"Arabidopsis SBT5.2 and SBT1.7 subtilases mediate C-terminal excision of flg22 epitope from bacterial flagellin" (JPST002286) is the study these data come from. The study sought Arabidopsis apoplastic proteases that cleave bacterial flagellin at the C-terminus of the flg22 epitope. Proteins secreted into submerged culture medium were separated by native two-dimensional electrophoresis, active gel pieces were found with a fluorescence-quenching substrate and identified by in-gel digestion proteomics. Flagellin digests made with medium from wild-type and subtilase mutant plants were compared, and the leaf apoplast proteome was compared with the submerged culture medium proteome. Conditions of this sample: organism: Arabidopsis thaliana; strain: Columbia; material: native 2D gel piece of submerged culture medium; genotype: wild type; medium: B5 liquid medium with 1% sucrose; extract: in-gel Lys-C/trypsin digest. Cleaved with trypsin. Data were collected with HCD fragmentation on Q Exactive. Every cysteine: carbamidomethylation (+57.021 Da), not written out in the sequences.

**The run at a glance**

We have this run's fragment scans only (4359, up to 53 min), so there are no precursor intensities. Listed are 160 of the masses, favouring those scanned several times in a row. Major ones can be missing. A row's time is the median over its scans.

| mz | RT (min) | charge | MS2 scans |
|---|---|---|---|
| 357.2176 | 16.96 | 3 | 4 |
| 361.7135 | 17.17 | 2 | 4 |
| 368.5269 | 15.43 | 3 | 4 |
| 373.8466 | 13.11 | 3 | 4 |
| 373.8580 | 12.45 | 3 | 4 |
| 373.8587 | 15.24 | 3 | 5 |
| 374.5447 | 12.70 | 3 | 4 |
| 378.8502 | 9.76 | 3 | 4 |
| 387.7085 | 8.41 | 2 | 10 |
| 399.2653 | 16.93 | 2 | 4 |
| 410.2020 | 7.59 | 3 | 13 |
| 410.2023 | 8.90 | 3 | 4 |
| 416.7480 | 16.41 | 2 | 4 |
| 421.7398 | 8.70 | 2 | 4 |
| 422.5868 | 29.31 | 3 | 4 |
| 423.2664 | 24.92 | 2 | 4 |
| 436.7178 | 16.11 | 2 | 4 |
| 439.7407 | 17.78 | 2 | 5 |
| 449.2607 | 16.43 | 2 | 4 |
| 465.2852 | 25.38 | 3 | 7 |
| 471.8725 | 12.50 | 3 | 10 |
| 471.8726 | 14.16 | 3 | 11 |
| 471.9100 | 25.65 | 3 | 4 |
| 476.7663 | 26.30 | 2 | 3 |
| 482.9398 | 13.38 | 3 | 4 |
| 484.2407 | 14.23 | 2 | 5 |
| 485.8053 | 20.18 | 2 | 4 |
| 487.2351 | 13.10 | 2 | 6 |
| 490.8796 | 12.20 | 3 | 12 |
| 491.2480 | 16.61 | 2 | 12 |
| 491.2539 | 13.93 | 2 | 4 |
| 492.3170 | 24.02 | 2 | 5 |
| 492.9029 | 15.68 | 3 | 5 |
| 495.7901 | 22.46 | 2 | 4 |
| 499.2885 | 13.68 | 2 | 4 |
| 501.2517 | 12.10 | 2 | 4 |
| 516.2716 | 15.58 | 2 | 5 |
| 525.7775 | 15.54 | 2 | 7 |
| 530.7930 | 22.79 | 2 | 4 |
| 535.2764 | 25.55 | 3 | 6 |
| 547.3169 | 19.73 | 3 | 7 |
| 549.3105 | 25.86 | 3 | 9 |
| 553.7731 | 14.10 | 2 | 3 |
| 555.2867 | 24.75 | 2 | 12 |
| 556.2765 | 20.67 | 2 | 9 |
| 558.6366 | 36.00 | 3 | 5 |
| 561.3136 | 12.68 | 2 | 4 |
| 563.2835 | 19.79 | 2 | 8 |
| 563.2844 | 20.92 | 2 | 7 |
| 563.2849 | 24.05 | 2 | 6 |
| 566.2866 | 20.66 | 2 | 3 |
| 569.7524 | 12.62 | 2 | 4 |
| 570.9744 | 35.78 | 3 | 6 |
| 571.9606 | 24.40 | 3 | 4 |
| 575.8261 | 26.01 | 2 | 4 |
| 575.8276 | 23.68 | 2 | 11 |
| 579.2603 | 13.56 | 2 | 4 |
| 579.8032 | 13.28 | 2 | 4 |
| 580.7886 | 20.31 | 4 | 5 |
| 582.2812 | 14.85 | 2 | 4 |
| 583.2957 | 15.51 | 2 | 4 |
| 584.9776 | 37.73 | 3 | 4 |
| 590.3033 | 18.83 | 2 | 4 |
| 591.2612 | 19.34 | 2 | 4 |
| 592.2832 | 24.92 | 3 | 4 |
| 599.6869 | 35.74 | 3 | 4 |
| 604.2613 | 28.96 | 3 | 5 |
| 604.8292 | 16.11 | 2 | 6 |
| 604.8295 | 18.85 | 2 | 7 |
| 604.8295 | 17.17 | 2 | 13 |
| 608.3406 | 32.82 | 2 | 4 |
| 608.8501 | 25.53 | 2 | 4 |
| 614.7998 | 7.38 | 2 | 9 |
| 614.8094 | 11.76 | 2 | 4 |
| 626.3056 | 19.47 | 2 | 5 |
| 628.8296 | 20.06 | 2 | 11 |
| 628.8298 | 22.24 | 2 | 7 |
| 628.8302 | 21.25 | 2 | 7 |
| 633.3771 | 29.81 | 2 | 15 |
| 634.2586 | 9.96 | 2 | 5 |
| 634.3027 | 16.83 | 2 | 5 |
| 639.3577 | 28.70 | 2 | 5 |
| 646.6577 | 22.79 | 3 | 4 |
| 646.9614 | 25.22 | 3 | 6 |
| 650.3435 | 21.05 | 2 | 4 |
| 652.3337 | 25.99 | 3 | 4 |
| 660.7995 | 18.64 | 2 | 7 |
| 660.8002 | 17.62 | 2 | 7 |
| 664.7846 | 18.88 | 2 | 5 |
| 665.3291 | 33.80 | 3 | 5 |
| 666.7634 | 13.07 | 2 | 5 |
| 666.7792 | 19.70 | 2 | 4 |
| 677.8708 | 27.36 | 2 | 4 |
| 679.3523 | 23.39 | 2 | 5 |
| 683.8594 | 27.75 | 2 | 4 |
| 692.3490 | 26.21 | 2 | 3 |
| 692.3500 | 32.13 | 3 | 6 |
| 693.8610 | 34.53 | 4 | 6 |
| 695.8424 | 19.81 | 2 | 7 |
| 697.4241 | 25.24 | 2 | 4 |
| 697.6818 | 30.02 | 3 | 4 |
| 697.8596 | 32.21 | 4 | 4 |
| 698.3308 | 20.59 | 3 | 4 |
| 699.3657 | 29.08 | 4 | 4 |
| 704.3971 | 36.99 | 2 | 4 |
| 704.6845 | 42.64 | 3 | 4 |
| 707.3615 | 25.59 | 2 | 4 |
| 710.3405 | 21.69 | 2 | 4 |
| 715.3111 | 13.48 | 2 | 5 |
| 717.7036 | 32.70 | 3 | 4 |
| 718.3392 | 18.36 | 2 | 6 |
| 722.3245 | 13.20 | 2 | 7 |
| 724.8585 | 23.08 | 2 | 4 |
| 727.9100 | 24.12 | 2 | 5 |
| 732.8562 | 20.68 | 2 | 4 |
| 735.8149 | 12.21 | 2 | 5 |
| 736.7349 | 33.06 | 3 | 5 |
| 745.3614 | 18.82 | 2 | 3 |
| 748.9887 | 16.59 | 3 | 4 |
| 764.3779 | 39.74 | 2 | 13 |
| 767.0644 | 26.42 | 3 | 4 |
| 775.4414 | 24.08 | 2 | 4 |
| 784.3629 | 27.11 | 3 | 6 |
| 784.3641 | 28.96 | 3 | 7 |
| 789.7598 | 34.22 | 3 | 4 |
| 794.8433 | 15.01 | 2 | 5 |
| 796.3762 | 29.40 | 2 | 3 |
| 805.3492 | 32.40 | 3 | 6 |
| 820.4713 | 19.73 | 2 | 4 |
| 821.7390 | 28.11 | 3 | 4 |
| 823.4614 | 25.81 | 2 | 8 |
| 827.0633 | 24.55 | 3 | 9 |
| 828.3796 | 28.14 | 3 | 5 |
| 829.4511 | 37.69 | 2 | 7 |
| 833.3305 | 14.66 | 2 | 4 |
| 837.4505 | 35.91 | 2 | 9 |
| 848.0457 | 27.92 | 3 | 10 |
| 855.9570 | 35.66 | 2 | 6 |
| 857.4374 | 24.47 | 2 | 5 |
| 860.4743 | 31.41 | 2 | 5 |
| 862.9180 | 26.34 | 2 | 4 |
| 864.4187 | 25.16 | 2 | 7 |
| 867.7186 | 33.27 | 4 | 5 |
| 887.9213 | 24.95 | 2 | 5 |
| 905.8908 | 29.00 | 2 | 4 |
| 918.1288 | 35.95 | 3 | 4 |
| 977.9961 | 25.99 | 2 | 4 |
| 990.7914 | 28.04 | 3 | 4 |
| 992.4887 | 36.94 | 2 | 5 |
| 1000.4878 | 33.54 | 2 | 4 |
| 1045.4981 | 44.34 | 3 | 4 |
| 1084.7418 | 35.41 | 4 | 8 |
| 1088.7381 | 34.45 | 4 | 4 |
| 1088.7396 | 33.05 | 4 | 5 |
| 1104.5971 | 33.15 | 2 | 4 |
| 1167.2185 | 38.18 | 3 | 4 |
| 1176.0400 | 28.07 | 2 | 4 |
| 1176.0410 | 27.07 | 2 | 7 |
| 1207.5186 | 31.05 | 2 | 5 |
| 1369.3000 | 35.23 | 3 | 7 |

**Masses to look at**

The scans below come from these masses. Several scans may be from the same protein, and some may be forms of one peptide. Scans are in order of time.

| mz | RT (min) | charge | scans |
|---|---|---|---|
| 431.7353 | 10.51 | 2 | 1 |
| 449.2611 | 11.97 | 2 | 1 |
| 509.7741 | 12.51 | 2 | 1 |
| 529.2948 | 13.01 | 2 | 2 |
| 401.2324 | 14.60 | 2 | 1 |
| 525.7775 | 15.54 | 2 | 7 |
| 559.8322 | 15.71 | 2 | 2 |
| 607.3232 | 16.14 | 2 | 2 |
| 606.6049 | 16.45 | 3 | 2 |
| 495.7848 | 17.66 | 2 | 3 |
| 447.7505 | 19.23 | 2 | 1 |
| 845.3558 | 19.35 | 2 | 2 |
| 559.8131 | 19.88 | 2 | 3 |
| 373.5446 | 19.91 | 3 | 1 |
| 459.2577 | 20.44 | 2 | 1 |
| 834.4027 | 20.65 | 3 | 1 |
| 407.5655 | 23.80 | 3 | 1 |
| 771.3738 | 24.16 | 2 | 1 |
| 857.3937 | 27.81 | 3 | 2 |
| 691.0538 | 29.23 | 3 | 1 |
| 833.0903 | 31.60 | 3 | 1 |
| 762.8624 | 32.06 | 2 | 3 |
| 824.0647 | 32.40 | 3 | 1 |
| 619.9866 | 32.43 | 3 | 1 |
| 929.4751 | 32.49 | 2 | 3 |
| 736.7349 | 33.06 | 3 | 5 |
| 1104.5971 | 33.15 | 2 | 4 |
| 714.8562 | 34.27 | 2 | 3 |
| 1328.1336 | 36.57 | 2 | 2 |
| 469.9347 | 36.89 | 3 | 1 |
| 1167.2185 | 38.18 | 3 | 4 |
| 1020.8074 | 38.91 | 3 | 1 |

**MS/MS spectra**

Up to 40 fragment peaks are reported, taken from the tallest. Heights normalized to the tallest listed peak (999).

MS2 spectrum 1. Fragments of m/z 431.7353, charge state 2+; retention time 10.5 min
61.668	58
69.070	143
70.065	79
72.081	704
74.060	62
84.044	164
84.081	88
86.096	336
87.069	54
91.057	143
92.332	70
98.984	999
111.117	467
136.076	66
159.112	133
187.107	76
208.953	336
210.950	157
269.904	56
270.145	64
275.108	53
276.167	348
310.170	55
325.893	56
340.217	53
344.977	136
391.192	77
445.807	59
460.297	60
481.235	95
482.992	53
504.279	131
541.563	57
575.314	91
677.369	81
Leading candidate: VSTAIDTR
Probability correct: 99%
Competing matches: none found
Source protein: Probable glucan endo-1,3-beta-glucosidase BG3 (BG3, F4J270, Arabidopsis thaliana)
Peak labels:
61.668	58	?
69.070	143	?
70.065	79	?
72.081	704	imm. V
74.060	62	imm. T
84.044	164	?
84.081	88	?
86.096	336	imm. L/I
87.069	54	?
91.057	143	?
92.332	70	?
98.984	999	?
111.117	467	?
136.076	66	?
159.112	133	a2
187.107	76	b2
208.953	336	?
210.950	157	?
269.904	56	?
270.145	64	b3-H2O
275.108	53	?
276.167	348	y2
310.170	55	?
325.893	56	?
340.217	53	?
344.977	136	?
391.192	77	y3
445.807	59	?
460.297	60	?
481.235	95	?
482.992	53	?
504.279	131	y4
541.563	57	?
575.314	91	y5
677.369	81	?

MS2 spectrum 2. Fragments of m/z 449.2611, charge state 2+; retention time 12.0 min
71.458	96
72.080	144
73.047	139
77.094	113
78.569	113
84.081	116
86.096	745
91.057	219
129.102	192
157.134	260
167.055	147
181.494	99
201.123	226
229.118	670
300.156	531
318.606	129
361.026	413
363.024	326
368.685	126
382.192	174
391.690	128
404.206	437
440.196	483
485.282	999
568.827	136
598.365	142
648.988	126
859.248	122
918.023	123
Leading candidate: DLLANVPR
Probability correct: 70%
Competing matches: DLALNVPR, 15%
Source protein: NAD(+)--protein-arginine ADP-ribosyltransferase Tre1-like N-terminal domain-containing protein (ALP13_03613, A0A3M6C8D7, Pseudomonas syringae), if the peptide is right
Peak labels, assuming the first:
71.458	96	?
72.080	144	imm. V
73.047	139	?
77.094	113	?
78.569	113	?
84.081	116	?
86.096	745	imm. L/I
91.057	219	?
129.102	192	?
157.134	260	?
167.055	147	?
181.494	99	?
201.123	226	a2
229.118	670	b2
300.156	531	?
318.606	129	?
361.026	413	?
363.024	326	?
368.685	126	?
382.192	174	?
391.690	128	?
404.206	437	?
440.196	483	?
485.282	999	y4
568.827	136	?
598.365	142	?
648.988	126	?
859.248	122	?
918.023	123	?

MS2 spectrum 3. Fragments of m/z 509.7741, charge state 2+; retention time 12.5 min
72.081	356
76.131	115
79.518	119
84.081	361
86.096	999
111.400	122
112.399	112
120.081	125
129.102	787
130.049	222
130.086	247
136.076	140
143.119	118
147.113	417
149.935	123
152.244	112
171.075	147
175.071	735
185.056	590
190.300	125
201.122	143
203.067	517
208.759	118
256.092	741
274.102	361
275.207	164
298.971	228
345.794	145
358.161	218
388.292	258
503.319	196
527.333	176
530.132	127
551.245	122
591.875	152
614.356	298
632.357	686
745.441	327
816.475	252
Leading candidate: DSAIEDIKK
Probability correct: 99%
Competing matches: none found
Source protein: Glycerophosphodiester phosphodiesterase GDPDL3 (GDPDL3, Q9SZ11, Arabidopsis thaliana) (or a close relative)
Peak labels:
72.081	356	?
76.131	115	?
79.518	119	?
84.081	361	imm. K-NH3
86.096	999	imm. L/I
111.400	122	?
112.399	112	?
120.081	125	?
129.102	787	y1-H2O
130.049	222	?
130.086	247	y1-NH3
136.076	140	?
143.119	118	?
147.113	417	y1
149.935	123	?
152.244	112	?
171.075	147	?
175.071	735	a2
185.056	590	b2-H2O
190.300	125	?
201.122	143	?
203.067	517	b2
208.759	118	?
256.092	741	b3-H2O
274.102	361	b3
275.207	164	y2
298.971	228	?
345.794	145	?
358.161	218	internal-IED
388.292	258	y3
503.319	196	y4
527.333	176	?
530.132	127	?
551.245	122	?
591.875	152	?
614.356	298	y5-H2O
632.357	686	y5
745.441	327	y6
816.475	252	y7

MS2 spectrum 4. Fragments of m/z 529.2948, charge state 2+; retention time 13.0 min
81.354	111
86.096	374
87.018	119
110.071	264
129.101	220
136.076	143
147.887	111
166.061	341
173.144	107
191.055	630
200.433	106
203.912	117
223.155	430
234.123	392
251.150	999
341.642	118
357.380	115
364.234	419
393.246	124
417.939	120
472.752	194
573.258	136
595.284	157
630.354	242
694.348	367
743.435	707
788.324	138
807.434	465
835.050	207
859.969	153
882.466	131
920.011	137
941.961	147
Leading candidate: LHIVVM[Oxidation]SSR
Probability correct: 99%
Competing matches: none found
Source protein: Early nodulin-like protein 13 (ENODL13, Q8LC95, Arabidopsis thaliana)
Peak labels:
81.354	111	?
86.096	374	imm. L/I
87.018	119	?
110.071	264	imm. H
129.101	220	?
136.076	143	?
147.887	111	?
166.061	341	?
173.144	107	?
191.055	630	?
200.433	106	?
203.912	117	?
223.155	430	a2
234.123	392	?
251.150	999	b2
341.642	118	?
357.380	115	?
364.234	419	b3
393.246	124	?
417.939	120	?
472.752	194	y8²⁺
573.258	136	?
595.284	157	y5
630.354	242	y6-CH4SO
694.348	367	y6
743.435	707	y7-CH4SO
788.324	138	?
807.434	465	y7
835.050	207	?
859.969	153	?
882.466	131	?
920.011	137	?
941.961	147	?

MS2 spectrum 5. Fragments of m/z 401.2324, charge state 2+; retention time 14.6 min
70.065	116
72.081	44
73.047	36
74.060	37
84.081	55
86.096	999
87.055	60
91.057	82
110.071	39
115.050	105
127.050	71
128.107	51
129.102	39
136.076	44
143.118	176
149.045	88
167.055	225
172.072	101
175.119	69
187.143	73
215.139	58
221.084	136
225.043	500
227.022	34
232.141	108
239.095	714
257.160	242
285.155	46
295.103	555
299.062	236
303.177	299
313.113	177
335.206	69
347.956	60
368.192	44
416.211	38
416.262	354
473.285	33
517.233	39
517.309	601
Leading candidate: GGGLTLAGR
Probability correct: 99%
Competing matches: none found
Source protein: Kunitz trypsin inhibitor 4 (KTI4, Q8RXD5, Arabidopsis thaliana)
Peak labels:
70.065	116	?
72.081	44	?
73.047	36	?
74.060	37	imm. T
84.081	55	?
86.096	999	imm. L/I
87.055	60	a2
91.057	82	?
110.071	39	?
115.050	105	b2
127.050	71	?
128.107	51	?
129.102	39	?
136.076	44	?
143.118	176	?
149.045	88	?
167.055	225	?
172.072	101	b3
175.119	69	y1
187.143	73	internal-LT-CO
215.139	58	internal-LT
221.084	136	?
225.043	500	?
227.022	34	?
232.141	108	y2
239.095	714	?
257.160	242	a4
285.155	46	b4
295.103	555	?
299.062	236	?
303.177	299	y3
313.113	177	?
335.206	69	y7-H2O²⁺
347.956	60	?
368.192	44	b5-H2O
416.211	38	?
416.262	354	y4
473.285	33	?
517.233	39	?
517.309	601	y5

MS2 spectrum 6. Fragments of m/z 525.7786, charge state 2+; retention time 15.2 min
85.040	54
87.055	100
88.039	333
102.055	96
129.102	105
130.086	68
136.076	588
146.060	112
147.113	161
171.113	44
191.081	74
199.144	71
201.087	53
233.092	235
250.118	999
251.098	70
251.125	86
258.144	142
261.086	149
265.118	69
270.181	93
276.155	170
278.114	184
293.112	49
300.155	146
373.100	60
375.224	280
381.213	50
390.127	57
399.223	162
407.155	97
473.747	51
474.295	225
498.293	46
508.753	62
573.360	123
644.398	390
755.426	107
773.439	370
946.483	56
Leading candidate: NYEAVVVEK
Probability correct: 99%
Competing matches: none found
Source protein: Cysteine proteinase inhibitor 4 (CYS4, Q84WT8, Arabidopsis thaliana)
Peak labels:
85.040	54	?
87.055	100	a1
88.039	333	?
102.055	96	imm. E
129.102	105	y1-H2O
130.086	68	y1-NH3
136.076	588	imm. Y
146.060	112	?
147.113	161	y1
171.113	44	internal-AV
191.081	74	?
199.144	71	internal-VV
201.087	53	internal-EA
233.092	235	?
250.118	999	a2
251.098	70	?
251.125	86	?
258.144	142	y2-H2O
261.086	149	b2-NH3
265.118	69	internal-YE-CO
270.181	93	internal-AVV
276.155	170	y2
278.114	184	b2
293.112	49	internal-YE
300.155	146	internal-EAV
373.100	60	?
375.224	280	y3
381.213	50	?
390.127	57	b3-NH3
399.223	162	internal-EAVV
407.155	97	b3
473.747	51	?
474.295	225	y4
498.293	46	?
508.753	62	?
573.360	123	y5
644.398	390	y6
755.426	107	y7-H2O
773.439	370	y7
946.483	56	?

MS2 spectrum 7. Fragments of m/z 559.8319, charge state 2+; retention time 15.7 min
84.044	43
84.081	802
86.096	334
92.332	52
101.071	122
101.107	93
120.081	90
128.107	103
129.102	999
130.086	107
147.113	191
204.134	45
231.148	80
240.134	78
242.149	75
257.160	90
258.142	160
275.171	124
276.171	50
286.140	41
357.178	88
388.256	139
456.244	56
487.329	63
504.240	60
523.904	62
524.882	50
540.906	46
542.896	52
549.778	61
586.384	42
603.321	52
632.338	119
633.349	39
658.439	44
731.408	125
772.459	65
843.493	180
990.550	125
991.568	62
Leading candidate: KFADAVVIQK
Probability correct: 99%
Competing matches: none found
Source protein: Glycerophosphodiester phosphodiesterase GDPDL3 (GDPDL3, Q9SZ11, Arabidopsis thaliana)
Peak labels:
84.044	43	imm. Q-NH3
84.081	802	imm. K-NH3
86.096	334	imm. L/I
92.332	52	?
101.071	122	imm. Q
101.107	93	a1
120.081	90	imm. F
128.107	103	?
129.102	999	y1-H2O
130.086	107	y1-NH3
147.113	191	y1
204.134	45	?
231.148	80	?
240.134	78	?
242.149	75	?
257.160	90	y2-H2O
258.142	160	y2-NH3
275.171	124	y2
276.171	50	b2
286.140	41	internal-DAV
357.178	88	internal-ADAV
388.256	139	y3
456.244	56	?
487.329	63	y4
504.240	60	?
523.904	62	?
524.882	50	?
540.906	46	?
542.896	52	?
549.778	61	?
586.384	42	y5
603.321	52	?
632.338	119	b6
633.349	39	?
658.439	44	?
731.408	125	b7
772.459	65	y7
843.493	180	y8
990.550	125	y9
991.568	62	?

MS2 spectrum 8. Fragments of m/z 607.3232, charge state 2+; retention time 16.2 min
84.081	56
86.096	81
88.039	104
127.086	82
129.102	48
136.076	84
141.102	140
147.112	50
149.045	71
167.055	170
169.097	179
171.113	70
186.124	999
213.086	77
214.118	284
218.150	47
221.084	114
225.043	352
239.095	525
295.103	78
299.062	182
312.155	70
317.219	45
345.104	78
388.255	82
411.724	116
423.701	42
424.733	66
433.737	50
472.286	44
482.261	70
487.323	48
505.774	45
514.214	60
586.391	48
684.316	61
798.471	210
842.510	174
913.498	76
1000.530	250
Leading candidate: NVSDPDVVAVAK
Probability correct: 99%
Competing matches: none found
Source protein: Cysteine proteinase inhibitor 4 (CYS4, Q84WT8, Arabidopsis thaliana)
Peak labels:
84.081	56	imm. K-NH3
86.096	81	?
88.039	104	imm. D
127.086	82	?
129.102	48	y1-H2O
136.076	84	?
141.102	140	?
147.112	50	y1
149.045	71	?
167.055	170	?
169.097	179	?
171.113	70	?
186.124	999	a2
213.086	77	?
214.118	284	b2
218.150	47	y2
221.084	114	?
225.043	352	?
239.095	525	?
295.103	78	?
299.062	182	?
312.155	70	internal-PDV
317.219	45	y3
345.104	78	?
388.255	82	y4
411.724	116	?
423.701	42	?
424.733	66	?
433.737	50	?
472.286	44	?
482.261	70	internal-PDVVA
487.323	48	y5
505.774	45	?
514.214	60	?
586.391	48	y6
684.316	61	?
798.471	210	y8
842.510	174	?
913.498	76	y9
1000.530	250	y10

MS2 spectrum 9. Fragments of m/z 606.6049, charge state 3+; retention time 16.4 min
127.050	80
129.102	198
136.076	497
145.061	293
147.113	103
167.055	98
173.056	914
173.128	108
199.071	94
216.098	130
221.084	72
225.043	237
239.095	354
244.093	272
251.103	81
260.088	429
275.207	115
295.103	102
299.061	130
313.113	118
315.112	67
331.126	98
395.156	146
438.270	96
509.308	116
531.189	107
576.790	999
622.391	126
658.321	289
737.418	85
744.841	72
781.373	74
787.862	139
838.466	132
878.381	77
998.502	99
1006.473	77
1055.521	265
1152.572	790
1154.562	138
Leading candidate: DGASGDYPGCTDLAYKK
Probability correct: 99%
Competing matches: none found
Source protein: Glycerophosphodiester phosphodiesterase GDPDL3 (GDPDL3, Q9SZ11, Arabidopsis thaliana)
Peak labels:
127.050	80	?
129.102	198	y1-H2O
136.076	497	imm. Y
145.061	293	a2
147.113	103	y1
167.055	98	?
173.056	914	b2
173.128	108	?
199.071	94	?
216.098	130	a3
221.084	72	?
225.043	237	?
239.095	354	?
244.093	272	b3
251.103	81	?
260.088	429	internal-SGD
275.207	115	y2
295.103	102	?
299.061	130	?
313.113	118	b4-H2O
315.112	67	internal-PGC
331.126	98	b4
395.156	146	?
438.270	96	y3
509.308	116	y4
531.189	107	internal-PGCTD
576.790	999	y10²⁺
622.391	126	y5
658.321	289	y11²⁺
737.418	85	y6
744.841	72	?
781.373	74	?
787.862	139	y14²⁺
838.466	132	y7
878.381	77	?
998.502	99	y8
1006.473	77	?
1055.521	265	y9
1152.572	790	y10
1154.562	138	?

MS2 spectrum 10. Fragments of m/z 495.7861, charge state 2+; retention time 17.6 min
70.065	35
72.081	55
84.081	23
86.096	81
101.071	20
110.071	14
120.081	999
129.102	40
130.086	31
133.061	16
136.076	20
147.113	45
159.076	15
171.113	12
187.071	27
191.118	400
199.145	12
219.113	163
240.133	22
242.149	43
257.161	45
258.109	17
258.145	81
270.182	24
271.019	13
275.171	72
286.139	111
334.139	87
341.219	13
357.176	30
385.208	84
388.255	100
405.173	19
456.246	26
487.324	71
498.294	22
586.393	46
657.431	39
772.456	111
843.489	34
Relative to scan 7, this peptide measures about 128.09 Da lighter. Shared peaks include scan 7's y1, y2, y3, y4, y5, y7 and y8.
Leading candidate: FADAVVIQK
Probability correct: 99%
Competing matches: none found
Source protein: Glycerophosphodiester phosphodiesterase GDPDL3 (GDPDL3, Q9SZ11, Arabidopsis thaliana)
Peak labels:
70.065	35	?
72.081	55	imm. V
84.081	23	imm. K-NH3
86.096	81	imm. L/I
101.071	20	imm. Q
110.071	14	?
120.081	999	imm. F
129.102	40	y1-H2O
130.086	31	y1-NH3
133.061	16	?
136.076	20	?
147.113	45	y1
159.076	15	internal-AD-CO
171.113	12	internal-AV
187.071	27	internal-AD
191.118	400	a2
199.145	12	internal-VV
219.113	163	b2
240.133	22	?
242.149	43	internal-IQ
257.161	45	y2-H2O
258.109	17	internal-ADA
258.145	81	y2-NH3
270.182	24	internal-AVV
271.019	13	?
275.171	72	y2
286.139	111	internal-DAV
334.139	87	b3
341.219	13	internal-VIQ
357.176	30	internal-ADAV
385.208	84	internal-DAVV
388.255	100	y3
405.173	19	b4
456.246	26	?
487.324	71	y4
498.294	22	?
586.393	46	y5
657.431	39	y6
772.456	111	y7
843.489	34	y8

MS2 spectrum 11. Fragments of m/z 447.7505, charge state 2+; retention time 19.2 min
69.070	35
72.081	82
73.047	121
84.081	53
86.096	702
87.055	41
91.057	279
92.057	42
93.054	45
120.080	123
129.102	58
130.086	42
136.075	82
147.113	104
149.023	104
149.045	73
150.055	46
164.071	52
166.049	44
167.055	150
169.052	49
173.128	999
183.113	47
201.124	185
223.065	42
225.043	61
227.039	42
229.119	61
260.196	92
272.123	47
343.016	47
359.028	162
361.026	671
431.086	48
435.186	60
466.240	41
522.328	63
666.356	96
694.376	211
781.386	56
Leading candidate: SIGDVYLK
Probability correct: 98%
Competing matches: none found
Source protein: Probable protein phosphatase 2C 46 (PP2C46, Q9SD12, Arabidopsis thaliana) (or a close relative)
Peak labels:
69.070	35	?
72.081	82	imm. V
73.047	121	?
84.081	53	imm. K-NH3
86.096	702	imm. L/I
87.055	41	?
91.057	279	?
92.057	42	?
93.054	45	?
120.080	123	?
129.102	58	y1-H2O
130.086	42	y1-NH3
136.075	82	imm. Y
147.113	104	y1
149.023	104	?
149.045	73	?
150.055	46	?
164.071	52	?
166.049	44	?
167.055	150	?
169.052	49	?
173.128	999	a2
183.113	47	b2-H2O
201.124	185	b2
223.065	42	?
225.043	61	?
227.039	42	?
229.119	61	?
260.196	92	y2
272.123	47	internal-GDV
343.016	47	?
359.028	162	?
361.026	671	?
431.086	48	?
435.186	60	internal-GDVY
466.240	41	?
522.328	63	y4
666.356	96	?
694.376	211	y6
781.386	56	?

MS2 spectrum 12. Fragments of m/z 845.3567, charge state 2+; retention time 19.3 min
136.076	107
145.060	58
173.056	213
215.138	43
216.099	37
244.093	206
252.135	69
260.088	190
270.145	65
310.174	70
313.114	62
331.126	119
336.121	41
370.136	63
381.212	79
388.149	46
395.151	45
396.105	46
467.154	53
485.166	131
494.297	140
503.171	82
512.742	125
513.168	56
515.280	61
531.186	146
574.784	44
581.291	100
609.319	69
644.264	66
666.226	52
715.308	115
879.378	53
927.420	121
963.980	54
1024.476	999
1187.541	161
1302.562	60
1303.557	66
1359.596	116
Relative to scan 9, the neutral mass is about 128.09 Da lighter. Shared peaks include scan 9's b2, b3 and b4. Shifted by that mass: scan 9's y3 to 310.174 (y2 here), y4 to 381.212 (y3 here), y5 to 494.297 (y4 here), y6 to 609.319 (y5 here), y9 to 927.420 (y8 here).
Leading candidate: DGASGDYPGCTDLAYK
Probability correct: 99%
Competing matches: none found
Source protein: Glycerophosphodiester phosphodiesterase GDPDL3 (GDPDL3, Q9SZ11, Arabidopsis thaliana)
Peak labels:
136.076	107	imm. Y
145.060	58	a2
173.056	213	b2
215.138	43	?
216.099	37	a3
244.093	206	b3
252.135	69	?
260.088	190	internal-SGD
270.145	65	?
310.174	70	y2
313.114	62	b4-H2O
331.126	119	b4
336.121	41	internal-GDY
370.136	63	b5-H2O
381.212	79	y3
388.149	46	b5
395.151	45	?
396.105	46	?
467.154	53	?
485.166	131	b6-H2O
494.297	140	y4
503.171	82	b6
512.742	125	y9²⁺
513.168	56	?
515.280	61	?
531.186	146	internal-PGCTD
574.784	44	?
581.291	100	?
609.319	69	y5
644.264	66	?
666.226	52	b7
715.308	115	y13-NH3²⁺
879.378	53	?
927.420	121	y8
963.980	54	?
1024.476	999	y9
1187.541	161	y10
1302.562	60	y11
1303.557	66	y11 iso1
1359.596	116	y12

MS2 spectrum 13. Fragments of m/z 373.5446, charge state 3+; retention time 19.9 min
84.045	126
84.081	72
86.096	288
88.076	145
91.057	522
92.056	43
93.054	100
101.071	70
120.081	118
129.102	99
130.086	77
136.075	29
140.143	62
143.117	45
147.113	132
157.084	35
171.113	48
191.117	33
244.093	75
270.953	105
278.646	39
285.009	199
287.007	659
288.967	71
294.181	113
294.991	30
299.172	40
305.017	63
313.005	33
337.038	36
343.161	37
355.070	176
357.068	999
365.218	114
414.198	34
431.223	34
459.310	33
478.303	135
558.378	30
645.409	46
Leading candidate: VAQDQVLAFK
Probability correct: 99%
Competing matches: none found
Source protein: Endochitinase CHI (CHI, O24603, Arabidopsis thaliana)
Peak labels:
84.045	126	imm. Q-NH3
84.081	72	imm. K-NH3
86.096	288	imm. L/I
88.076	145	?
91.057	522	?
92.056	43	?
93.054	100	?
101.071	70	imm. Q
120.081	118	imm. F
129.102	99	y1-H2O
130.086	77	y1-NH3
136.075	29	?
140.143	62	?
143.117	45	a2
147.113	132	y1
157.084	35	?
171.113	48	b2
191.117	33	?
244.093	75	?
270.953	105	?
278.646	39	?
285.009	199	?
287.007	659	?
288.967	71	?
294.181	113	y2
294.991	30	?
299.172	40	b3
305.017	63	?
313.005	33	?
337.038	36	?
343.161	37	internal-DQV
355.070	176	?
357.068	999	?
365.218	114	y3
414.198	34	b4
431.223	34	?
459.310	33	?
478.303	135	y4
558.378	30	?
645.409	46	?

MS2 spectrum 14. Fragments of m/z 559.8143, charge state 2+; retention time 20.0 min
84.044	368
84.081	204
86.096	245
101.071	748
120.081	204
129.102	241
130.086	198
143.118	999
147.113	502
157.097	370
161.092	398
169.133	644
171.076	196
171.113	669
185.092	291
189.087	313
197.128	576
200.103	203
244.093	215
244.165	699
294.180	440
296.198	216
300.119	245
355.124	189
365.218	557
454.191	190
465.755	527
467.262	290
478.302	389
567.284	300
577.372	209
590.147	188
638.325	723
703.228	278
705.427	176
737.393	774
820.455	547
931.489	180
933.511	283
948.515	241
Same neutral mass as scan 13, at another charge and at about the same time. Shared peaks include that scan's b2, y1, y2, y3 and y4.
Leading candidate: VAQDQVLAFK
Probability correct: 99%
Competing matches: none found
Source protein: Endochitinase CHI (CHI, O24603, Arabidopsis thaliana)
Peak labels:
84.044	368	imm. Q-NH3
84.081	204	imm. K-NH3
86.096	245	imm. L/I
101.071	748	imm. Q
120.081	204	imm. F
129.102	241	y1-H2O
130.086	198	y1-NH3
143.118	999	a2
147.113	502	y1
157.097	370	?
161.092	398	?
169.133	644	?
171.076	196	?
171.113	669	b2
185.092	291	?
189.087	313	?
197.128	576	?
200.103	203	internal-AQ
244.093	215	internal-QD
244.165	699	?
294.180	440	y2
296.198	216	?
300.119	245	?
355.124	189	?
365.218	557	y3
454.191	190	?
465.755	527	y8-H2O²⁺
467.262	290	?
478.302	389	y4
567.284	300	?
577.372	209	y5
590.147	188	?
638.325	723	?
703.228	278	?
705.427	176	y6
737.393	774	?
820.455	547	y7
931.489	180	y8-NH3
933.511	283	?
948.515	241	y8

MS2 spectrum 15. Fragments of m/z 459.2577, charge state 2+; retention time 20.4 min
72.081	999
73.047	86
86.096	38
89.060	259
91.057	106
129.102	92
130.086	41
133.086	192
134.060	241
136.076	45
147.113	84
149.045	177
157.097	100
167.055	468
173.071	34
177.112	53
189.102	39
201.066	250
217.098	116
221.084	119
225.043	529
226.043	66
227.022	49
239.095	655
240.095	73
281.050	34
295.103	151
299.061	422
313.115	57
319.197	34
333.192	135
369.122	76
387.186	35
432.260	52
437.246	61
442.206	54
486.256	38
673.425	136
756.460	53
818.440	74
Leading candidate: VGDTLVWK
Probability correct: 99%
Competing matches: none found
Source protein: Early nodulin-like protein 13 (ENODL13, Q8LC95, Arabidopsis thaliana)
Peak labels:
72.081	999	imm. V
73.047	86	?
86.096	38	imm. L/I
89.060	259	?
91.057	106	?
129.102	92	a2
130.086	41	y1-NH3
133.086	192	?
134.060	241	?
136.076	45	?
147.113	84	y1
149.045	177	?
157.097	100	b2
167.055	468	?
173.071	34	?
177.112	53	?
189.102	39	?
201.066	250	?
217.098	116	?
221.084	119	?
225.043	529	?
226.043	66	?
227.022	49	?
239.095	655	?
240.095	73	?
281.050	34	?
295.103	151	?
299.061	422	?
313.115	57	?
319.197	34	?
333.192	135	y2
369.122	76	?
387.186	35	internal-GDTL
432.260	52	y3
437.246	61	?
442.206	54	?
486.256	38	b5
673.425	136	?
756.460	53	?
818.440	74	y7

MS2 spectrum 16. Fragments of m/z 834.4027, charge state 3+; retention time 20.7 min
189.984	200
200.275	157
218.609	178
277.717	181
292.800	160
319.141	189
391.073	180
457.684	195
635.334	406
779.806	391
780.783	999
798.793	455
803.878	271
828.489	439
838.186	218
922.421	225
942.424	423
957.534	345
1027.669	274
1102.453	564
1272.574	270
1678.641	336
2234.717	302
Leading candidate: RGSITLSIEGNTGLCSSTSCATTK
Probability correct: 60%
Competing matches: none found
Source protein: LRR receptor-like serine/threonine-protein kinase IOS1 (IOS1, Q9C8I6, Arabidopsis thaliana), if the peptide is right
Peak labels:
189.984	200	?
200.275	157	?
218.609	178	?
277.717	181	?
292.800	160	?
319.141	189	?
391.073	180	?
457.684	195	?
635.334	406	b13-NH3²⁺
779.806	391	?
780.783	999	?
798.793	455	?
803.878	271	?
828.489	439	b8
838.186	218	?
922.421	225	?
942.424	423	y9
957.534	345	b9
1027.669	274	?
1102.453	564	y10
1272.574	270	y12
1678.641	336	?
2234.717	302	?

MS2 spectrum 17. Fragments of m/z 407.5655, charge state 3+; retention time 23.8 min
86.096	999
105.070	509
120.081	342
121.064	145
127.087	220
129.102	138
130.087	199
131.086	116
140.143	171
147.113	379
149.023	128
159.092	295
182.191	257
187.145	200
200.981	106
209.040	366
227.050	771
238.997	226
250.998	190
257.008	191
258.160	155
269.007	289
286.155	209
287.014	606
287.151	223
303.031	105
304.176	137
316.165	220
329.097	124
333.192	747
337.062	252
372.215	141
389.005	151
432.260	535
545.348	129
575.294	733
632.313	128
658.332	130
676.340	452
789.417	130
Against scan 15, this peptide measures about 303.17 Da heavier. Recurring here: that scan's y1, y2 and y3. Moved by the same mass: that scan's b5 to 789.417 (b7 here).
Leading candidate: FRVGDTLVWK
Probability correct: 99%
Competing matches: none found
Source protein: Early nodulin-like protein 13 (ENODL13, Q8LC95, Arabidopsis thaliana)
Peak labels:
86.096	999	imm. L/I
105.070	509	?
120.081	342	imm. F
121.064	145	?
127.087	220	?
129.102	138	y1-H2O
130.087	199	y1-NH3
131.086	116	?
140.143	171	?
147.113	379	y1
149.023	128	?
159.092	295	imm. W
182.191	257	?
187.145	200	?
200.981	106	?
209.040	366	?
227.050	771	?
238.997	226	?
250.998	190	?
257.008	191	?
258.160	155	internal-VW-CO
269.007	289	?
286.155	209	internal-VW
287.014	606	?
287.151	223	b2-NH3
303.031	105	?
304.176	137	b2
316.165	220	y2-NH3
329.097	124	?
333.192	747	y2
337.062	252	?
372.215	141	?
389.005	151	?
432.260	535	y3
545.348	129	y4
575.294	733	b5
632.313	128	?
658.332	130	b6-H2O
676.340	452	b6
789.417	130	b7

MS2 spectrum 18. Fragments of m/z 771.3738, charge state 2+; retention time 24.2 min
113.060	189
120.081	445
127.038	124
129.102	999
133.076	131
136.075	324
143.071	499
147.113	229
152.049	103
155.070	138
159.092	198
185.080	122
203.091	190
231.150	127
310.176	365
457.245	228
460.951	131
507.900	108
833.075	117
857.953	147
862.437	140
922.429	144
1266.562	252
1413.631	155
Leading candidate: KFSGEMEIYFYK
Probability correct: 99%
Competing matches: none found
Source protein: Kunitz trypsin inhibitor 7 (KTI7, Q9M8Y9, Arabidopsis thaliana)
Peak labels:
113.060	189	?
120.081	445	imm. F
127.038	124	?
129.102	999	y1-H2O
133.076	131	?
136.075	324	imm. Y
143.071	499	?
147.113	229	y1
152.049	103	?
155.070	138	?
159.092	198	?
185.080	122	?
203.091	190	?
231.150	127	?
310.176	365	y2
457.245	228	y3
460.951	131	?
507.900	108	?
833.075	117	?
857.953	147	?
862.437	140	y6
922.429	144	b8
1266.562	252	y10
1413.631	155	y11

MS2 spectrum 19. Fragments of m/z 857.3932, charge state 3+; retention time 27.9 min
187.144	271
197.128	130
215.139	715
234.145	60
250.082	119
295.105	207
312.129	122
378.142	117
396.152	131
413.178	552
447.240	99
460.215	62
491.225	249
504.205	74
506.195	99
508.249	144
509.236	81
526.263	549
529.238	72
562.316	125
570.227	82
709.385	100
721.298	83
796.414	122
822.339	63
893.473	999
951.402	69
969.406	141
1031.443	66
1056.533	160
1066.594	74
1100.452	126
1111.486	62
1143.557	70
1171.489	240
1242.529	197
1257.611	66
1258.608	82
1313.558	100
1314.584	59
Leading candidate: GFYTHDTFMAAANSYPSFGASISK
Probability correct: 99%
Competing matches: none found
Source protein: Endochitinase CHI (CHI, O24603, Arabidopsis thaliana)
Peak labels:
187.144	271	?
197.128	130	?
215.139	715	?
234.145	60	y2
250.082	119	?
295.105	207	?
312.129	122	?
378.142	117	?
396.152	131	?
413.178	552	?
447.240	99	y9²⁺
460.215	62	internal-PSFGA
491.225	249	?
504.205	74	?
506.195	99	?
508.249	144	?
509.236	81	?
526.263	549	?
529.238	72	?
562.316	125	y6
570.227	82	?
709.385	100	y7
721.298	83	b6
796.414	122	y8
822.339	63	b7
893.473	999	y9
951.402	69	b8-H2O
969.406	141	b8
1031.443	66	?
1056.533	160	y10
1066.594	74	?
1100.452	126	b9
1111.486	62	?
1143.557	70	y11
1171.489	240	b10
1242.529	197	b11
1257.611	66	y12
1258.608	82	y12 iso1
1313.558	100	b12
1314.584	59	?

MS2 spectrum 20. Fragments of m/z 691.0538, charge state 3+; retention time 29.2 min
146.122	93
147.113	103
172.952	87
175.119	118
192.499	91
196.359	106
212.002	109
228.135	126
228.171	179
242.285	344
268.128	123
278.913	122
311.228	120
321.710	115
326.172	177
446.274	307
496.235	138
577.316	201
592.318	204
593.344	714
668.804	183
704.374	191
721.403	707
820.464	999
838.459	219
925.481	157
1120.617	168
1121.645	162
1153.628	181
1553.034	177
Leading candidate: VKPLDPTSINSVVQFGTLR
Probability correct: 90%
Competing matches: none found
Source protein: Purple acid phosphatase 15 (PAP15, Q9SFU3, Arabidopsis thaliana)
Peak labels:
146.122	93	?
147.113	103	?
172.952	87	?
175.119	118	y1
192.499	91	?
196.359	106	?
212.002	109	?
228.135	126	internal-IN
228.171	179	b2
242.285	344	?
268.128	123	?
278.913	122	?
311.228	120	?
321.710	115	?
326.172	177	internal-PLD
446.274	307	y4
496.235	138	?
577.316	201	?
592.318	204	?
593.344	714	y5
668.804	183	?
704.374	191	y6-NH3
721.403	707	y6
820.464	999	y7
838.459	219	b8
925.481	157	?
1120.617	168	y10
1121.645	162	?
1153.628	181	?
1553.034	177	?

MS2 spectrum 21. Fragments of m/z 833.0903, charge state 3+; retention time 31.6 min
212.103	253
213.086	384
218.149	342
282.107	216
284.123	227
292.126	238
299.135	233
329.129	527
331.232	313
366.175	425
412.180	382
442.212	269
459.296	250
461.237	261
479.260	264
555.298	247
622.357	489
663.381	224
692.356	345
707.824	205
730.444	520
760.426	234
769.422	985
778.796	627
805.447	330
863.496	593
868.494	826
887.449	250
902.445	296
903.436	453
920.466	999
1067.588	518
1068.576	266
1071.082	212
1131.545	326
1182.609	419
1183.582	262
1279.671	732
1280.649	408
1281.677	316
Leading candidate: CPALLHLDPNSPDAQVFYQLAK
Probability correct: 99%
Competing matches: none found
Source protein: Non-specific lipid transfer protein GPI-anchored 13 (LTPG13, O64864, Arabidopsis thaliana) (or a close relative)
Peak labels:
212.103	253	internal-PN
213.086	384	internal-DP
218.149	342	y2
282.107	216	?
284.123	227	internal-PDA
292.126	238	?
299.135	233	internal-PNS
329.129	527	b3
331.232	313	y3
366.175	425	internal-HLD
412.180	382	internal-PDAQ
442.212	269	b4
459.296	250	y4
461.237	261	?
479.260	264	internal-LHLD
555.298	247	b5
622.357	489	y5
663.381	224	?
692.356	345	b6
707.824	205	?
730.444	520	?
760.426	234	?
769.422	985	y6
778.796	627	?
805.447	330	b7
863.496	593	?
868.494	826	y7
887.449	250	?
902.445	296	b8-H2O
903.436	453	?
920.466	999	b8
1067.588	518	y9
1068.576	266	?
1071.082	212	?
1131.545	326	b10
1182.609	419	y10
1183.582	262	?
1279.671	732	y11
1280.649	408	?
1281.677	316	?

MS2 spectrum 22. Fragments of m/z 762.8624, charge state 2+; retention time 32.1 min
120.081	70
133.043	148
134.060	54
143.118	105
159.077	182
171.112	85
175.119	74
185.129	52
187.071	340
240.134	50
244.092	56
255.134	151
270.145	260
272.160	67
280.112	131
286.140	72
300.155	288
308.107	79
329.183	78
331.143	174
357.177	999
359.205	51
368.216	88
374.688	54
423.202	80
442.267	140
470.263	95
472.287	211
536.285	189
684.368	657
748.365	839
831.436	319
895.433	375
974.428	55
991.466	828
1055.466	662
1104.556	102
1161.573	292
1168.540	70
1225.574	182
Leading candidate: DALGICFPDLTM[Oxidation]R
Probability correct: 99%
Competing matches: none found
Source protein: Glycerophosphodiester phosphodiesterase GDPDL3 (GDPDL3, Q9SZ11, Arabidopsis thaliana)
Peak labels:
120.081	70	imm. F
133.043	148	imm. C(cam)
134.060	54	?
143.118	105	internal-LG-CO
159.077	182	a2
171.112	85	internal-LG
175.119	74	y1
185.129	52	internal-AL
187.071	340	b2
240.134	50	?
244.092	56	?
255.134	151	?
270.145	260	?
272.160	67	a3
280.112	131	internal-CF-CO
286.140	72	?
300.155	288	b3
308.107	79	internal-CF
329.183	78	a4
331.143	174	internal-GIC
357.177	999	b4
359.205	51	y3-CH4SO
368.216	88	?
374.688	54	y6²⁺
423.202	80	y3
442.267	140	a5
470.263	95	b5
472.287	211	y4-CH4SO
536.285	189	y4
684.368	657	y6-CH4SO
748.365	839	y6
831.436	319	y7-CH4SO
895.433	375	y7
974.428	55	?
991.466	828	y8-CH4SO
1055.466	662	y8
1104.556	102	y9-CH4SO
1161.573	292	y10-CH4SO
1168.540	70	y9
1225.574	182	y10

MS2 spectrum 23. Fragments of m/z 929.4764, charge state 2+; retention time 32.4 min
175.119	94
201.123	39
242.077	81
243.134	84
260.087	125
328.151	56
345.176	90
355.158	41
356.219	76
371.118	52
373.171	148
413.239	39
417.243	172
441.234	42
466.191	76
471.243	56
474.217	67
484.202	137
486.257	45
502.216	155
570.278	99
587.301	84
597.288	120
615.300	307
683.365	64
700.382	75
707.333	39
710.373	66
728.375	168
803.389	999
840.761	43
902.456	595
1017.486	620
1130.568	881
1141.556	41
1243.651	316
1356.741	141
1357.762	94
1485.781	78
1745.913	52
Leading candidate: GSDIELILDVPSSDLER
Probability correct: 99%
Competing matches: none found
Source protein: Glucan endo-1,3-beta-glucosidase, acidic isoform (BG2, P33157, Arabidopsis thaliana)
Peak labels:
175.119	94	y1
201.123	39	?
242.077	81	b3-H2O
243.134	84	internal-IE
260.087	125	b3
328.151	56	?
345.176	90	a4
355.158	41	b4-H2O
356.219	76	internal-IEL
371.118	52	?
373.171	148	b4
413.239	39	?
417.243	172	y3
441.234	42	?
466.191	76	?
471.243	56	internal-DIEL
474.217	67	a5
484.202	137	b5-H2O
486.257	45	?
502.216	155	b5
570.278	99	?
587.301	84	a6
597.288	120	b6-H2O
615.300	307	b6
683.365	64	?
700.382	75	a7
707.333	39	?
710.373	66	b7-H2O
728.375	168	b7
803.389	999	y7
840.761	43	?
902.456	595	y8
1017.486	620	y9
1130.568	881	y10
1141.556	41	?
1243.651	316	y11
1356.741	141	y12
1357.762	94	?
1485.781	78	y13
1745.913	52	?

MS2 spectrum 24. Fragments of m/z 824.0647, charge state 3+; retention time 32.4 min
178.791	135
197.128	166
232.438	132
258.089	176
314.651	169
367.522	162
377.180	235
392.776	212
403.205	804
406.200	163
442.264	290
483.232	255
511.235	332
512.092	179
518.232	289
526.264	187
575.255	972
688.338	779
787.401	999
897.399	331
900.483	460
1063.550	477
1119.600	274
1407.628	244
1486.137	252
Leading candidate: VYNYELDPCGPVYIVIGDGGNR
Probability correct: 90%
Competing matches: none found
Source protein: Purple acid phosphatase 15 (PAP15, Q9SFU3, Arabidopsis thaliana)
Peak labels:
178.791	135	?
197.128	166	internal-PV
232.438	132	?
258.089	176	internal-PC
314.651	169	?
367.522	162	?
377.180	235	b3
392.776	212	?
403.205	804	y4
406.200	163	internal-YEL
442.264	290	?
483.232	255	?
511.235	332	internal-PCGPV
512.092	179	?
518.232	289	y5
526.264	187	?
575.255	972	y6
688.338	779	y7
787.401	999	y8
897.399	331	b7
900.483	460	y9
1063.550	477	y10
1119.600	274	?
1407.628	244	b12
1486.137	252	?

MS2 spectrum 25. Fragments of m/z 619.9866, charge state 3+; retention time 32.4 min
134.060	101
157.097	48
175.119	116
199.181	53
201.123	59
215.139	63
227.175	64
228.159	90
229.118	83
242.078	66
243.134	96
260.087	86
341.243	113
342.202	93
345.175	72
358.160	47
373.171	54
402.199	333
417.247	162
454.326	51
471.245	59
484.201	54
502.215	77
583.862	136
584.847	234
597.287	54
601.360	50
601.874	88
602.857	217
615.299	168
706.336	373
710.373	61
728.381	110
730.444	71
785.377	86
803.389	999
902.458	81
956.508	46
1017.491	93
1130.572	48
The same neutral mass as scan 23, in a different charge state and at about the same time. Recurring here: scan 23's b6, b7, y1, y3, y7, y8, y9 and y10.
Leading candidate: GSDIELILDVPSSDLER
Probability correct: 99%
Competing matches: none found
Source protein: Glucan endo-1,3-beta-glucosidase, acidic isoform (BG2, P33157, Arabidopsis thaliana)
Peak labels:
134.060	101	?
157.097	48	?
175.119	116	y1
199.181	53	internal-LI-CO
201.123	59	internal-DI-CO
215.139	63	internal-IE-CO
227.175	64	internal-LI
228.159	90	?
229.118	83	internal-DI
242.078	66	b3-H2O
243.134	96	internal-IE
260.087	86	b3
341.243	113	?
342.202	93	internal-ILD
345.175	72	a4
358.160	47	internal-DIE
373.171	54	b4
402.199	333	y7²⁺
417.247	162	y3
454.326	51	?
471.245	59	internal-DIEL
484.201	54	b5-H2O
502.215	77	b5
583.862	136	?
584.847	234	?
597.287	54	b6-H2O
601.360	50	?
601.874	88	?
602.857	217	?
615.299	168	b6
706.336	373	y6
710.373	61	b7-H2O
728.381	110	b7
730.444	71	?
785.377	86	y7-H2O
803.389	999	y7
902.458	81	y8
956.508	46	?
1017.491	93	y9
1130.572	48	y10

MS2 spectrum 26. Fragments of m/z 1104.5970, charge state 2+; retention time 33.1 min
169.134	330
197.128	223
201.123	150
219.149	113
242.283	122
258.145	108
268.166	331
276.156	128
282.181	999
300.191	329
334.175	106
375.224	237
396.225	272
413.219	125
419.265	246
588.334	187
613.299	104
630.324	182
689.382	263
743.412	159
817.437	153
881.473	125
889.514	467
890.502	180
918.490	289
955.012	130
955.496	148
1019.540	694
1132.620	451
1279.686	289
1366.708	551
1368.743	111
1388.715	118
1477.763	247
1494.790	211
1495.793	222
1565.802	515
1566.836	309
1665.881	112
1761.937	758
Leading candidate: LSVFPVAQSFITTQTNVVEK
Probability correct: 99%
Competing matches: none found
Source protein: Glycerophosphodiester phosphodiesterase GDPDL3 (GDPDL3, Q9SZ11, Arabidopsis thaliana)
Peak labels:
169.134	330	internal-PV-CO
197.128	223	internal-PV
201.123	150	b2
219.149	113	?
242.283	122	?
258.145	108	y2-H2O
268.166	331	internal-PVA
276.156	128	y2
282.181	999	b3-H2O
300.191	329	b3
334.175	106	internal-SVF
375.224	237	y3
396.225	272	internal-PVAQ
413.219	125	?
419.265	246	?
588.334	187	y5
613.299	104	?
630.324	182	internal-PVAQSF
689.382	263	y6
743.412	159	?
817.437	153	y7
881.473	125	y16²⁺
889.514	467	?
890.502	180	?
918.490	289	y8
955.012	130	y17²⁺
955.496	148	?
1019.540	694	y9
1132.620	451	y10
1279.686	289	y11
1366.708	551	y12
1368.743	111	?
1388.715	118	?
1477.763	247	y13-NH3
1494.790	211	y13
1495.793	222	y13 iso1
1565.802	515	y14
1566.836	309	?
1665.881	112	?
1761.937	758	y16

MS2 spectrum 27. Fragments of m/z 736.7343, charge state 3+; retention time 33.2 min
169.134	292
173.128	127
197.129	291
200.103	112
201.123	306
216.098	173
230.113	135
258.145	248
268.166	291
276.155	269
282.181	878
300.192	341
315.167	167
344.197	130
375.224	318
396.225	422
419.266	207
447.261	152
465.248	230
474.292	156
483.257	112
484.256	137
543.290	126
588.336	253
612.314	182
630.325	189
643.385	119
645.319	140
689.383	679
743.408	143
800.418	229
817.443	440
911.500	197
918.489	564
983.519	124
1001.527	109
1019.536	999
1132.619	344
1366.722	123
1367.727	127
Same neutral mass as scan 26, at another charge and at about the same time. The peaks in common include scan 26's y3, y5, y6, y7, y8, y9, y10 and y12.
Leading candidate: LSVFPVAQSFITTQTNVVEK
Probability correct: 99%
Competing matches: none found
Source protein: Glycerophosphodiester phosphodiesterase GDPDL3 (GDPDL3, Q9SZ11, Arabidopsis thaliana)
Peak labels:
169.134	292	internal-PV-CO
173.128	127	a2
197.129	291	internal-PV
200.103	112	internal-AQ
201.123	306	b2
216.098	173	internal-QS
230.113	135	internal-TQ
258.145	248	y2-H2O
268.166	291	internal-PVA
276.155	269	y2
282.181	878	b3-H2O
300.192	341	b3
315.167	167	internal-TNV
344.197	130	internal-VFP
375.224	318	y3
396.225	422	internal-PVAQ
419.266	207	a4
447.261	152	b4
465.248	230	?
474.292	156	y4
483.257	112	internal-PVAQS
484.256	137	?
543.290	126	?
588.336	253	y5
612.314	182	?
630.325	189	internal-PVAQSF
643.385	119	b6
645.319	140	?
689.383	679	y6
743.408	143	?
800.418	229	y7-NH3
817.443	440	y7
911.500	197	b9-H2O
918.489	564	y8
983.519	124	?
1001.527	109	y9-H2O
1019.536	999	y9
1132.619	344	y10
1366.722	123	y12
1367.727	127	y12 iso1

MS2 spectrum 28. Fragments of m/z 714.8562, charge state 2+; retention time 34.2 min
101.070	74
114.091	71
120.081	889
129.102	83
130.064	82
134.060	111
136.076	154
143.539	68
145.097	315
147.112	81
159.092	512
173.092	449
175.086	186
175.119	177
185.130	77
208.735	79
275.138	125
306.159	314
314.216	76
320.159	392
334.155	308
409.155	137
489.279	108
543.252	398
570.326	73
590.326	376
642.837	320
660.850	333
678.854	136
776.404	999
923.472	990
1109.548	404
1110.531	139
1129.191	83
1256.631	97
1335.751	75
Leading candidate: TAFWFWTTNVR
Probability correct: 99%
Competing matches: none found
Source protein: Endochitinase CHI (CHI, O24603, Arabidopsis thaliana)
Peak labels:
101.070	74	?
114.091	71	?
120.081	889	imm. F
129.102	83	?
130.064	82	?
134.060	111	?
136.076	154	?
143.539	68	?
145.097	315	a2
147.112	81	?
159.092	512	imm. W
173.092	449	b2
175.086	186	?
175.119	177	y1
185.130	77	?
208.735	79	?
275.138	125	?
306.159	314	internal-FW-CO
314.216	76	?
320.159	392	b3
334.155	308	internal-FW
409.155	137	?
489.279	108	y4
543.252	398	?
570.326	73	?
590.326	376	y5
642.837	320	?
660.850	333	?
678.854	136	?
776.404	999	y6
923.472	990	y7
1109.548	404	y8
1110.531	139	?
1129.191	83	?
1256.631	97	y9
1335.751	75	?

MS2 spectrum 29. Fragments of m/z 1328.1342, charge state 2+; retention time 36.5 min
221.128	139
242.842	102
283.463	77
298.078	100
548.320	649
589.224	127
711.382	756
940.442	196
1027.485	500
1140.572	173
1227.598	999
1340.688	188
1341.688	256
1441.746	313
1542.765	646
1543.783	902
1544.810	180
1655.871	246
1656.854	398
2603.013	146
Leading candidate: FTFGDGPDYLTTISLSNDYPIYR
Probability correct: 90%
Competing matches: none found
Source protein: Kunitz trypsin inhibitor 7 (KTI7, Q9M8Y9, Arabidopsis thaliana)
Peak labels:
221.128	139	a2
242.842	102	?
283.463	77	?
298.078	100	?
548.320	649	y4
589.224	127	?
711.382	756	y5
940.442	196	y7
1027.485	500	y8
1140.572	173	y9
1227.598	999	y10
1340.688	188	y11
1341.688	256	y11 iso1
1441.746	313	y12
1542.765	646	y13
1543.783	902	?
1544.810	180	?
1655.871	246	y14
1656.854	398	?
2603.013	146	?

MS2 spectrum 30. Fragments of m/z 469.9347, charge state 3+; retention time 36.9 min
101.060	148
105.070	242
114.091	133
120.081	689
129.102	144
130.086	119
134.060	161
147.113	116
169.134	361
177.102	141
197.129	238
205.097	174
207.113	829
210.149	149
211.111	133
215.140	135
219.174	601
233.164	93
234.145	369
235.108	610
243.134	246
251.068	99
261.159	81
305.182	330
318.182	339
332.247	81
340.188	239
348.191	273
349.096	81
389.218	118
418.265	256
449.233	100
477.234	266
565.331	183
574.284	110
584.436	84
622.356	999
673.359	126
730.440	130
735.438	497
Leading candidate: SFLEPVIGFLASK
Probability correct: 99%
Competing matches: none found
Source protein: Glucan endo-1,3-beta-glucosidase, acidic isoform (BG2, P33157, Arabidopsis thaliana)
Peak labels:
101.060	148	?
105.070	242	?
114.091	133	?
120.081	689	imm. F
129.102	144	y1-H2O
130.086	119	y1-NH3
134.060	161	?
147.113	116	y1
169.134	361	internal-PV-CO
177.102	141	internal-GF-CO
197.129	238	internal-PV
205.097	174	internal-GF
207.113	829	a2
210.149	149	?
211.111	133	?
215.140	135	internal-LE-CO
219.174	601	?
233.164	93	internal-FL-CO
234.145	369	y2
235.108	610	b2
243.134	246	internal-LE
251.068	99	?
261.159	81	internal-FL
305.182	330	y3
318.182	339	internal-IGF
332.247	81	?
340.188	239	internal-LEP
348.191	273	b3
349.096	81	?
389.218	118	internal-GFLA
418.265	256	y4
449.233	100	?
477.234	266	b4
565.331	183	y5
574.284	110	b5
584.436	84	?
622.356	999	y6
673.359	126	b6
730.440	130	?
735.438	497	y7

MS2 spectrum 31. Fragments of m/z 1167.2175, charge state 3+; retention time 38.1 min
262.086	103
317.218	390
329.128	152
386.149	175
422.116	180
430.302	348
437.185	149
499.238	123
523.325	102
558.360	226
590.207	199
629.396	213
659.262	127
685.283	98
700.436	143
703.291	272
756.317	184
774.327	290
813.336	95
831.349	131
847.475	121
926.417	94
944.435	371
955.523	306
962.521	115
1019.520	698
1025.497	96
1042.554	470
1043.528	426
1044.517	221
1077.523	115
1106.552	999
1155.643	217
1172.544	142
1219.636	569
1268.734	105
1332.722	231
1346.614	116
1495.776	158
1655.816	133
Leading candidate: TCCPALAGLVESSPQCLCYLLSGDM[Oxidation]AAQLGIK
Probability correct: 99%
Competing matches: none found
Source protein: Non-specific lipid transfer protein GPI-anchored 2 (LTPG2, Q9LZH5, Arabidopsis thaliana)
Peak labels:
262.086	103	b2
317.218	390	y3
329.128	152	internal-CPA
386.149	175	internal-PQC
422.116	180	b3
430.302	348	y4
437.185	149	internal-LCY
499.238	123	?
523.325	102	internal-PALAGL
558.360	226	y5
590.207	199	b5
629.396	213	y6
659.262	127	internal-PQCLC
685.283	98	b6-H2O
700.436	143	y7
703.291	272	b6
756.317	184	b7-H2O
774.327	290	b7
813.336	95	b8-H2O
831.349	131	b8
847.475	121	y8
926.417	94	b9-H2O
944.435	371	b9
955.523	306	y10-CH4SO
962.521	115	?
1019.520	698	y10
1025.497	96	b10-H2O
1042.554	470	y11-CH4SO
1043.528	426	?
1044.517	221	?
1077.523	115	y19²⁺
1106.552	999	y11
1155.643	217	y12-CH4SO
1172.544	142	b11
1219.636	569	y12
1268.734	105	?
1332.722	231	y13
1346.614	116	b13
1495.776	158	y14
1655.816	133	y15

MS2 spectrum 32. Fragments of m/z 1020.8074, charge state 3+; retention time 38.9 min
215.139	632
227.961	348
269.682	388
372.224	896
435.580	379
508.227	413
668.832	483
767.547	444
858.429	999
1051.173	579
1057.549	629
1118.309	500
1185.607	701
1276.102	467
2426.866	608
Leading candidate: EIAAFFAHVAQETGFM[Oxidation]CYIEEIDGPAK
Probability correct: 60%
Competing matches: none found
Source protein: Endochitinase CHI (CHI, O24603, Arabidopsis thaliana), if the peptide is right
Peak labels:
215.139	632	a2
227.961	348	?
269.682	388	?
372.224	896	y4
435.580	379	?
508.227	413	?
668.832	483	?
767.547	444	?
858.429	999	y8
1051.173	579	?
1057.549	629	b10
1118.309	500	?
1185.607	701	b11
1276.102	467	?
2426.866	608	?

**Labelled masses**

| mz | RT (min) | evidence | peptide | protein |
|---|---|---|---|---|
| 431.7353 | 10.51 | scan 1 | VSTAIDTR | BG3 |
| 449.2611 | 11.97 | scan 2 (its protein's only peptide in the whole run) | DLLANVPR (uncertain) | NAD(+)--protein-arginine ADP-ribosyltransferase Tre1-like N-terminal domain-containing protein (A0A3M6C8D7), if the peptide is right (rests on one peptide) |
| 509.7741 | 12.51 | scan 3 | DSAIEDIKK | GDPDL3 (or a close relative) |
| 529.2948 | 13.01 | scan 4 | LHIVVM[Oxidation]SSR | ENODL13 |
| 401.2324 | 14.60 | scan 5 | GGGLTLAGR | KTI4 |
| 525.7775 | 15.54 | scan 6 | NYEAVVVEK | CYS4 |
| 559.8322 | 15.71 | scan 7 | KFADAVVIQK | GDPDL3 |
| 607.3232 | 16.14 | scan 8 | NVSDPDVVAVAK | CYS4 |
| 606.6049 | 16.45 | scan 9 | DGASGDYPGCTDLAYKK | GDPDL3 |
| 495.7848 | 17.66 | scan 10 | FADAVVIQK | GDPDL3 |
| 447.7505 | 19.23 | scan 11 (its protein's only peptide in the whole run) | SIGDVYLK | PP2C46 (or a close relative) (rests on one peptide) |
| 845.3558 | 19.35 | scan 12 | DGASGDYPGCTDLAYK | GDPDL3 |
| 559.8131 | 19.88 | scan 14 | VAQDQVLAFK | CHI |
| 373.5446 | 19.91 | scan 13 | VAQDQVLAFK | CHI |
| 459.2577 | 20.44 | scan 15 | VGDTLVWK | ENODL13 |
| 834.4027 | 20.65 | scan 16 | RGSITLSIEGNTGLCSSTSCATTK (uncertain) | IOS1, if the peptide is right |
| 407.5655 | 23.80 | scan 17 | FRVGDTLVWK | ENODL13 |
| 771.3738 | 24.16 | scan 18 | KFSGEMEIYFYK | KTI7 |
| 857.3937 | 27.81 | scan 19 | GFYTHDTFMAAANSYPSFGASISK | CHI |
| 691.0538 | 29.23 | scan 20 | VKPLDPTSINSVVQFGTLR | PAP15 |
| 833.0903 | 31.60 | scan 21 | CPALLHLDPNSPDAQVFYQLAK | LTPG13 (or a close relative) |
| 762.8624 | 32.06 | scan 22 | DALGICFPDLTM[Oxidation]R | GDPDL3 |
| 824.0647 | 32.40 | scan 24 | VYNYELDPCGPVYIVIGDGGNR | PAP15 |
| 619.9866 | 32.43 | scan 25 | GSDIELILDVPSSDLER | BG2 |
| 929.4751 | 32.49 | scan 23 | GSDIELILDVPSSDLER | BG2 |
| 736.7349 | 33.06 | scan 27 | LSVFPVAQSFITTQTNVVEK | GDPDL3 |
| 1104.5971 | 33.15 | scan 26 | LSVFPVAQSFITTQTNVVEK | GDPDL3 |
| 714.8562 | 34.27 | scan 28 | TAFWFWTTNVR | CHI |
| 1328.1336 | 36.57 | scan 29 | FTFGDGPDYLTTISLSNDYPIYR | KTI7 |
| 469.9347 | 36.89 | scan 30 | SFLEPVIGFLASK | BG2 |
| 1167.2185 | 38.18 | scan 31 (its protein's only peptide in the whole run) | TCCPALAGLVESSPQCLCYLLSGDM[Oxidation]AAQLGIK | LTPG2 (rests on one peptide) |
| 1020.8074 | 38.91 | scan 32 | EIAAFFAHVAQETGFM[Oxidation]CYIEEIDGPAK (uncertain) | CHI, if the peptide is right |

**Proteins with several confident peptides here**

- Scans 3, 7, 9, 10, 12, 22, 26 and 27: 7 peptides of Glycerophosphodiester phosphodiesterase GDPDL3 (GDPDL3, Q9SZ11, Arabidopsis thaliana). These scans cover residues 86-98, 366-382 and 568-605 of its 759 residues. 1 of the peptides could also come from a close relative.
- Scans 4, 15 and 17: 3 peptides of Early nodulin-like protein 13 (ENODL13, Q8LC95, Arabidopsis thaliana). These scans cover residues 54-63 and 122-130 of its 186 residues.
- Scans 6 and 8: 2 peptides of Cysteine proteinase inhibitor 4 (CYS4, Q84WT8, Arabidopsis thaliana). These scans cover residues 37-48 and 95-103 of its 117 residues.
- Scans 13, 14, 19 and 28: 3 peptides of Endochitinase CHI (CHI, O24603, Arabidopsis thaliana). These scans cover residues 100-123 and 205-225 of its 277 residues. Scan 32 may belong here too.
- Scans 18 and 29: 2 peptides of Kunitz trypsin inhibitor 7 (KTI7, Q9M8Y9, Arabidopsis thaliana). These scans cover residues 159-181 and 186-197 of its 202 residues.
- Scans 20 and 24: 2 peptides of Purple acid phosphatase 15 (PAP15, Q9SFU3, Arabidopsis thaliana). These scans cover residues 93-111 and 406-427 of its 532 residues.
- Scans 23, 25 and 30: 2 peptides of Glucan endo-1,3-beta-glucosidase, acidic isoform (BG2, P33157, Arabidopsis thaliana). These scans cover residues 76-92 and 180-192 of its 339 residues.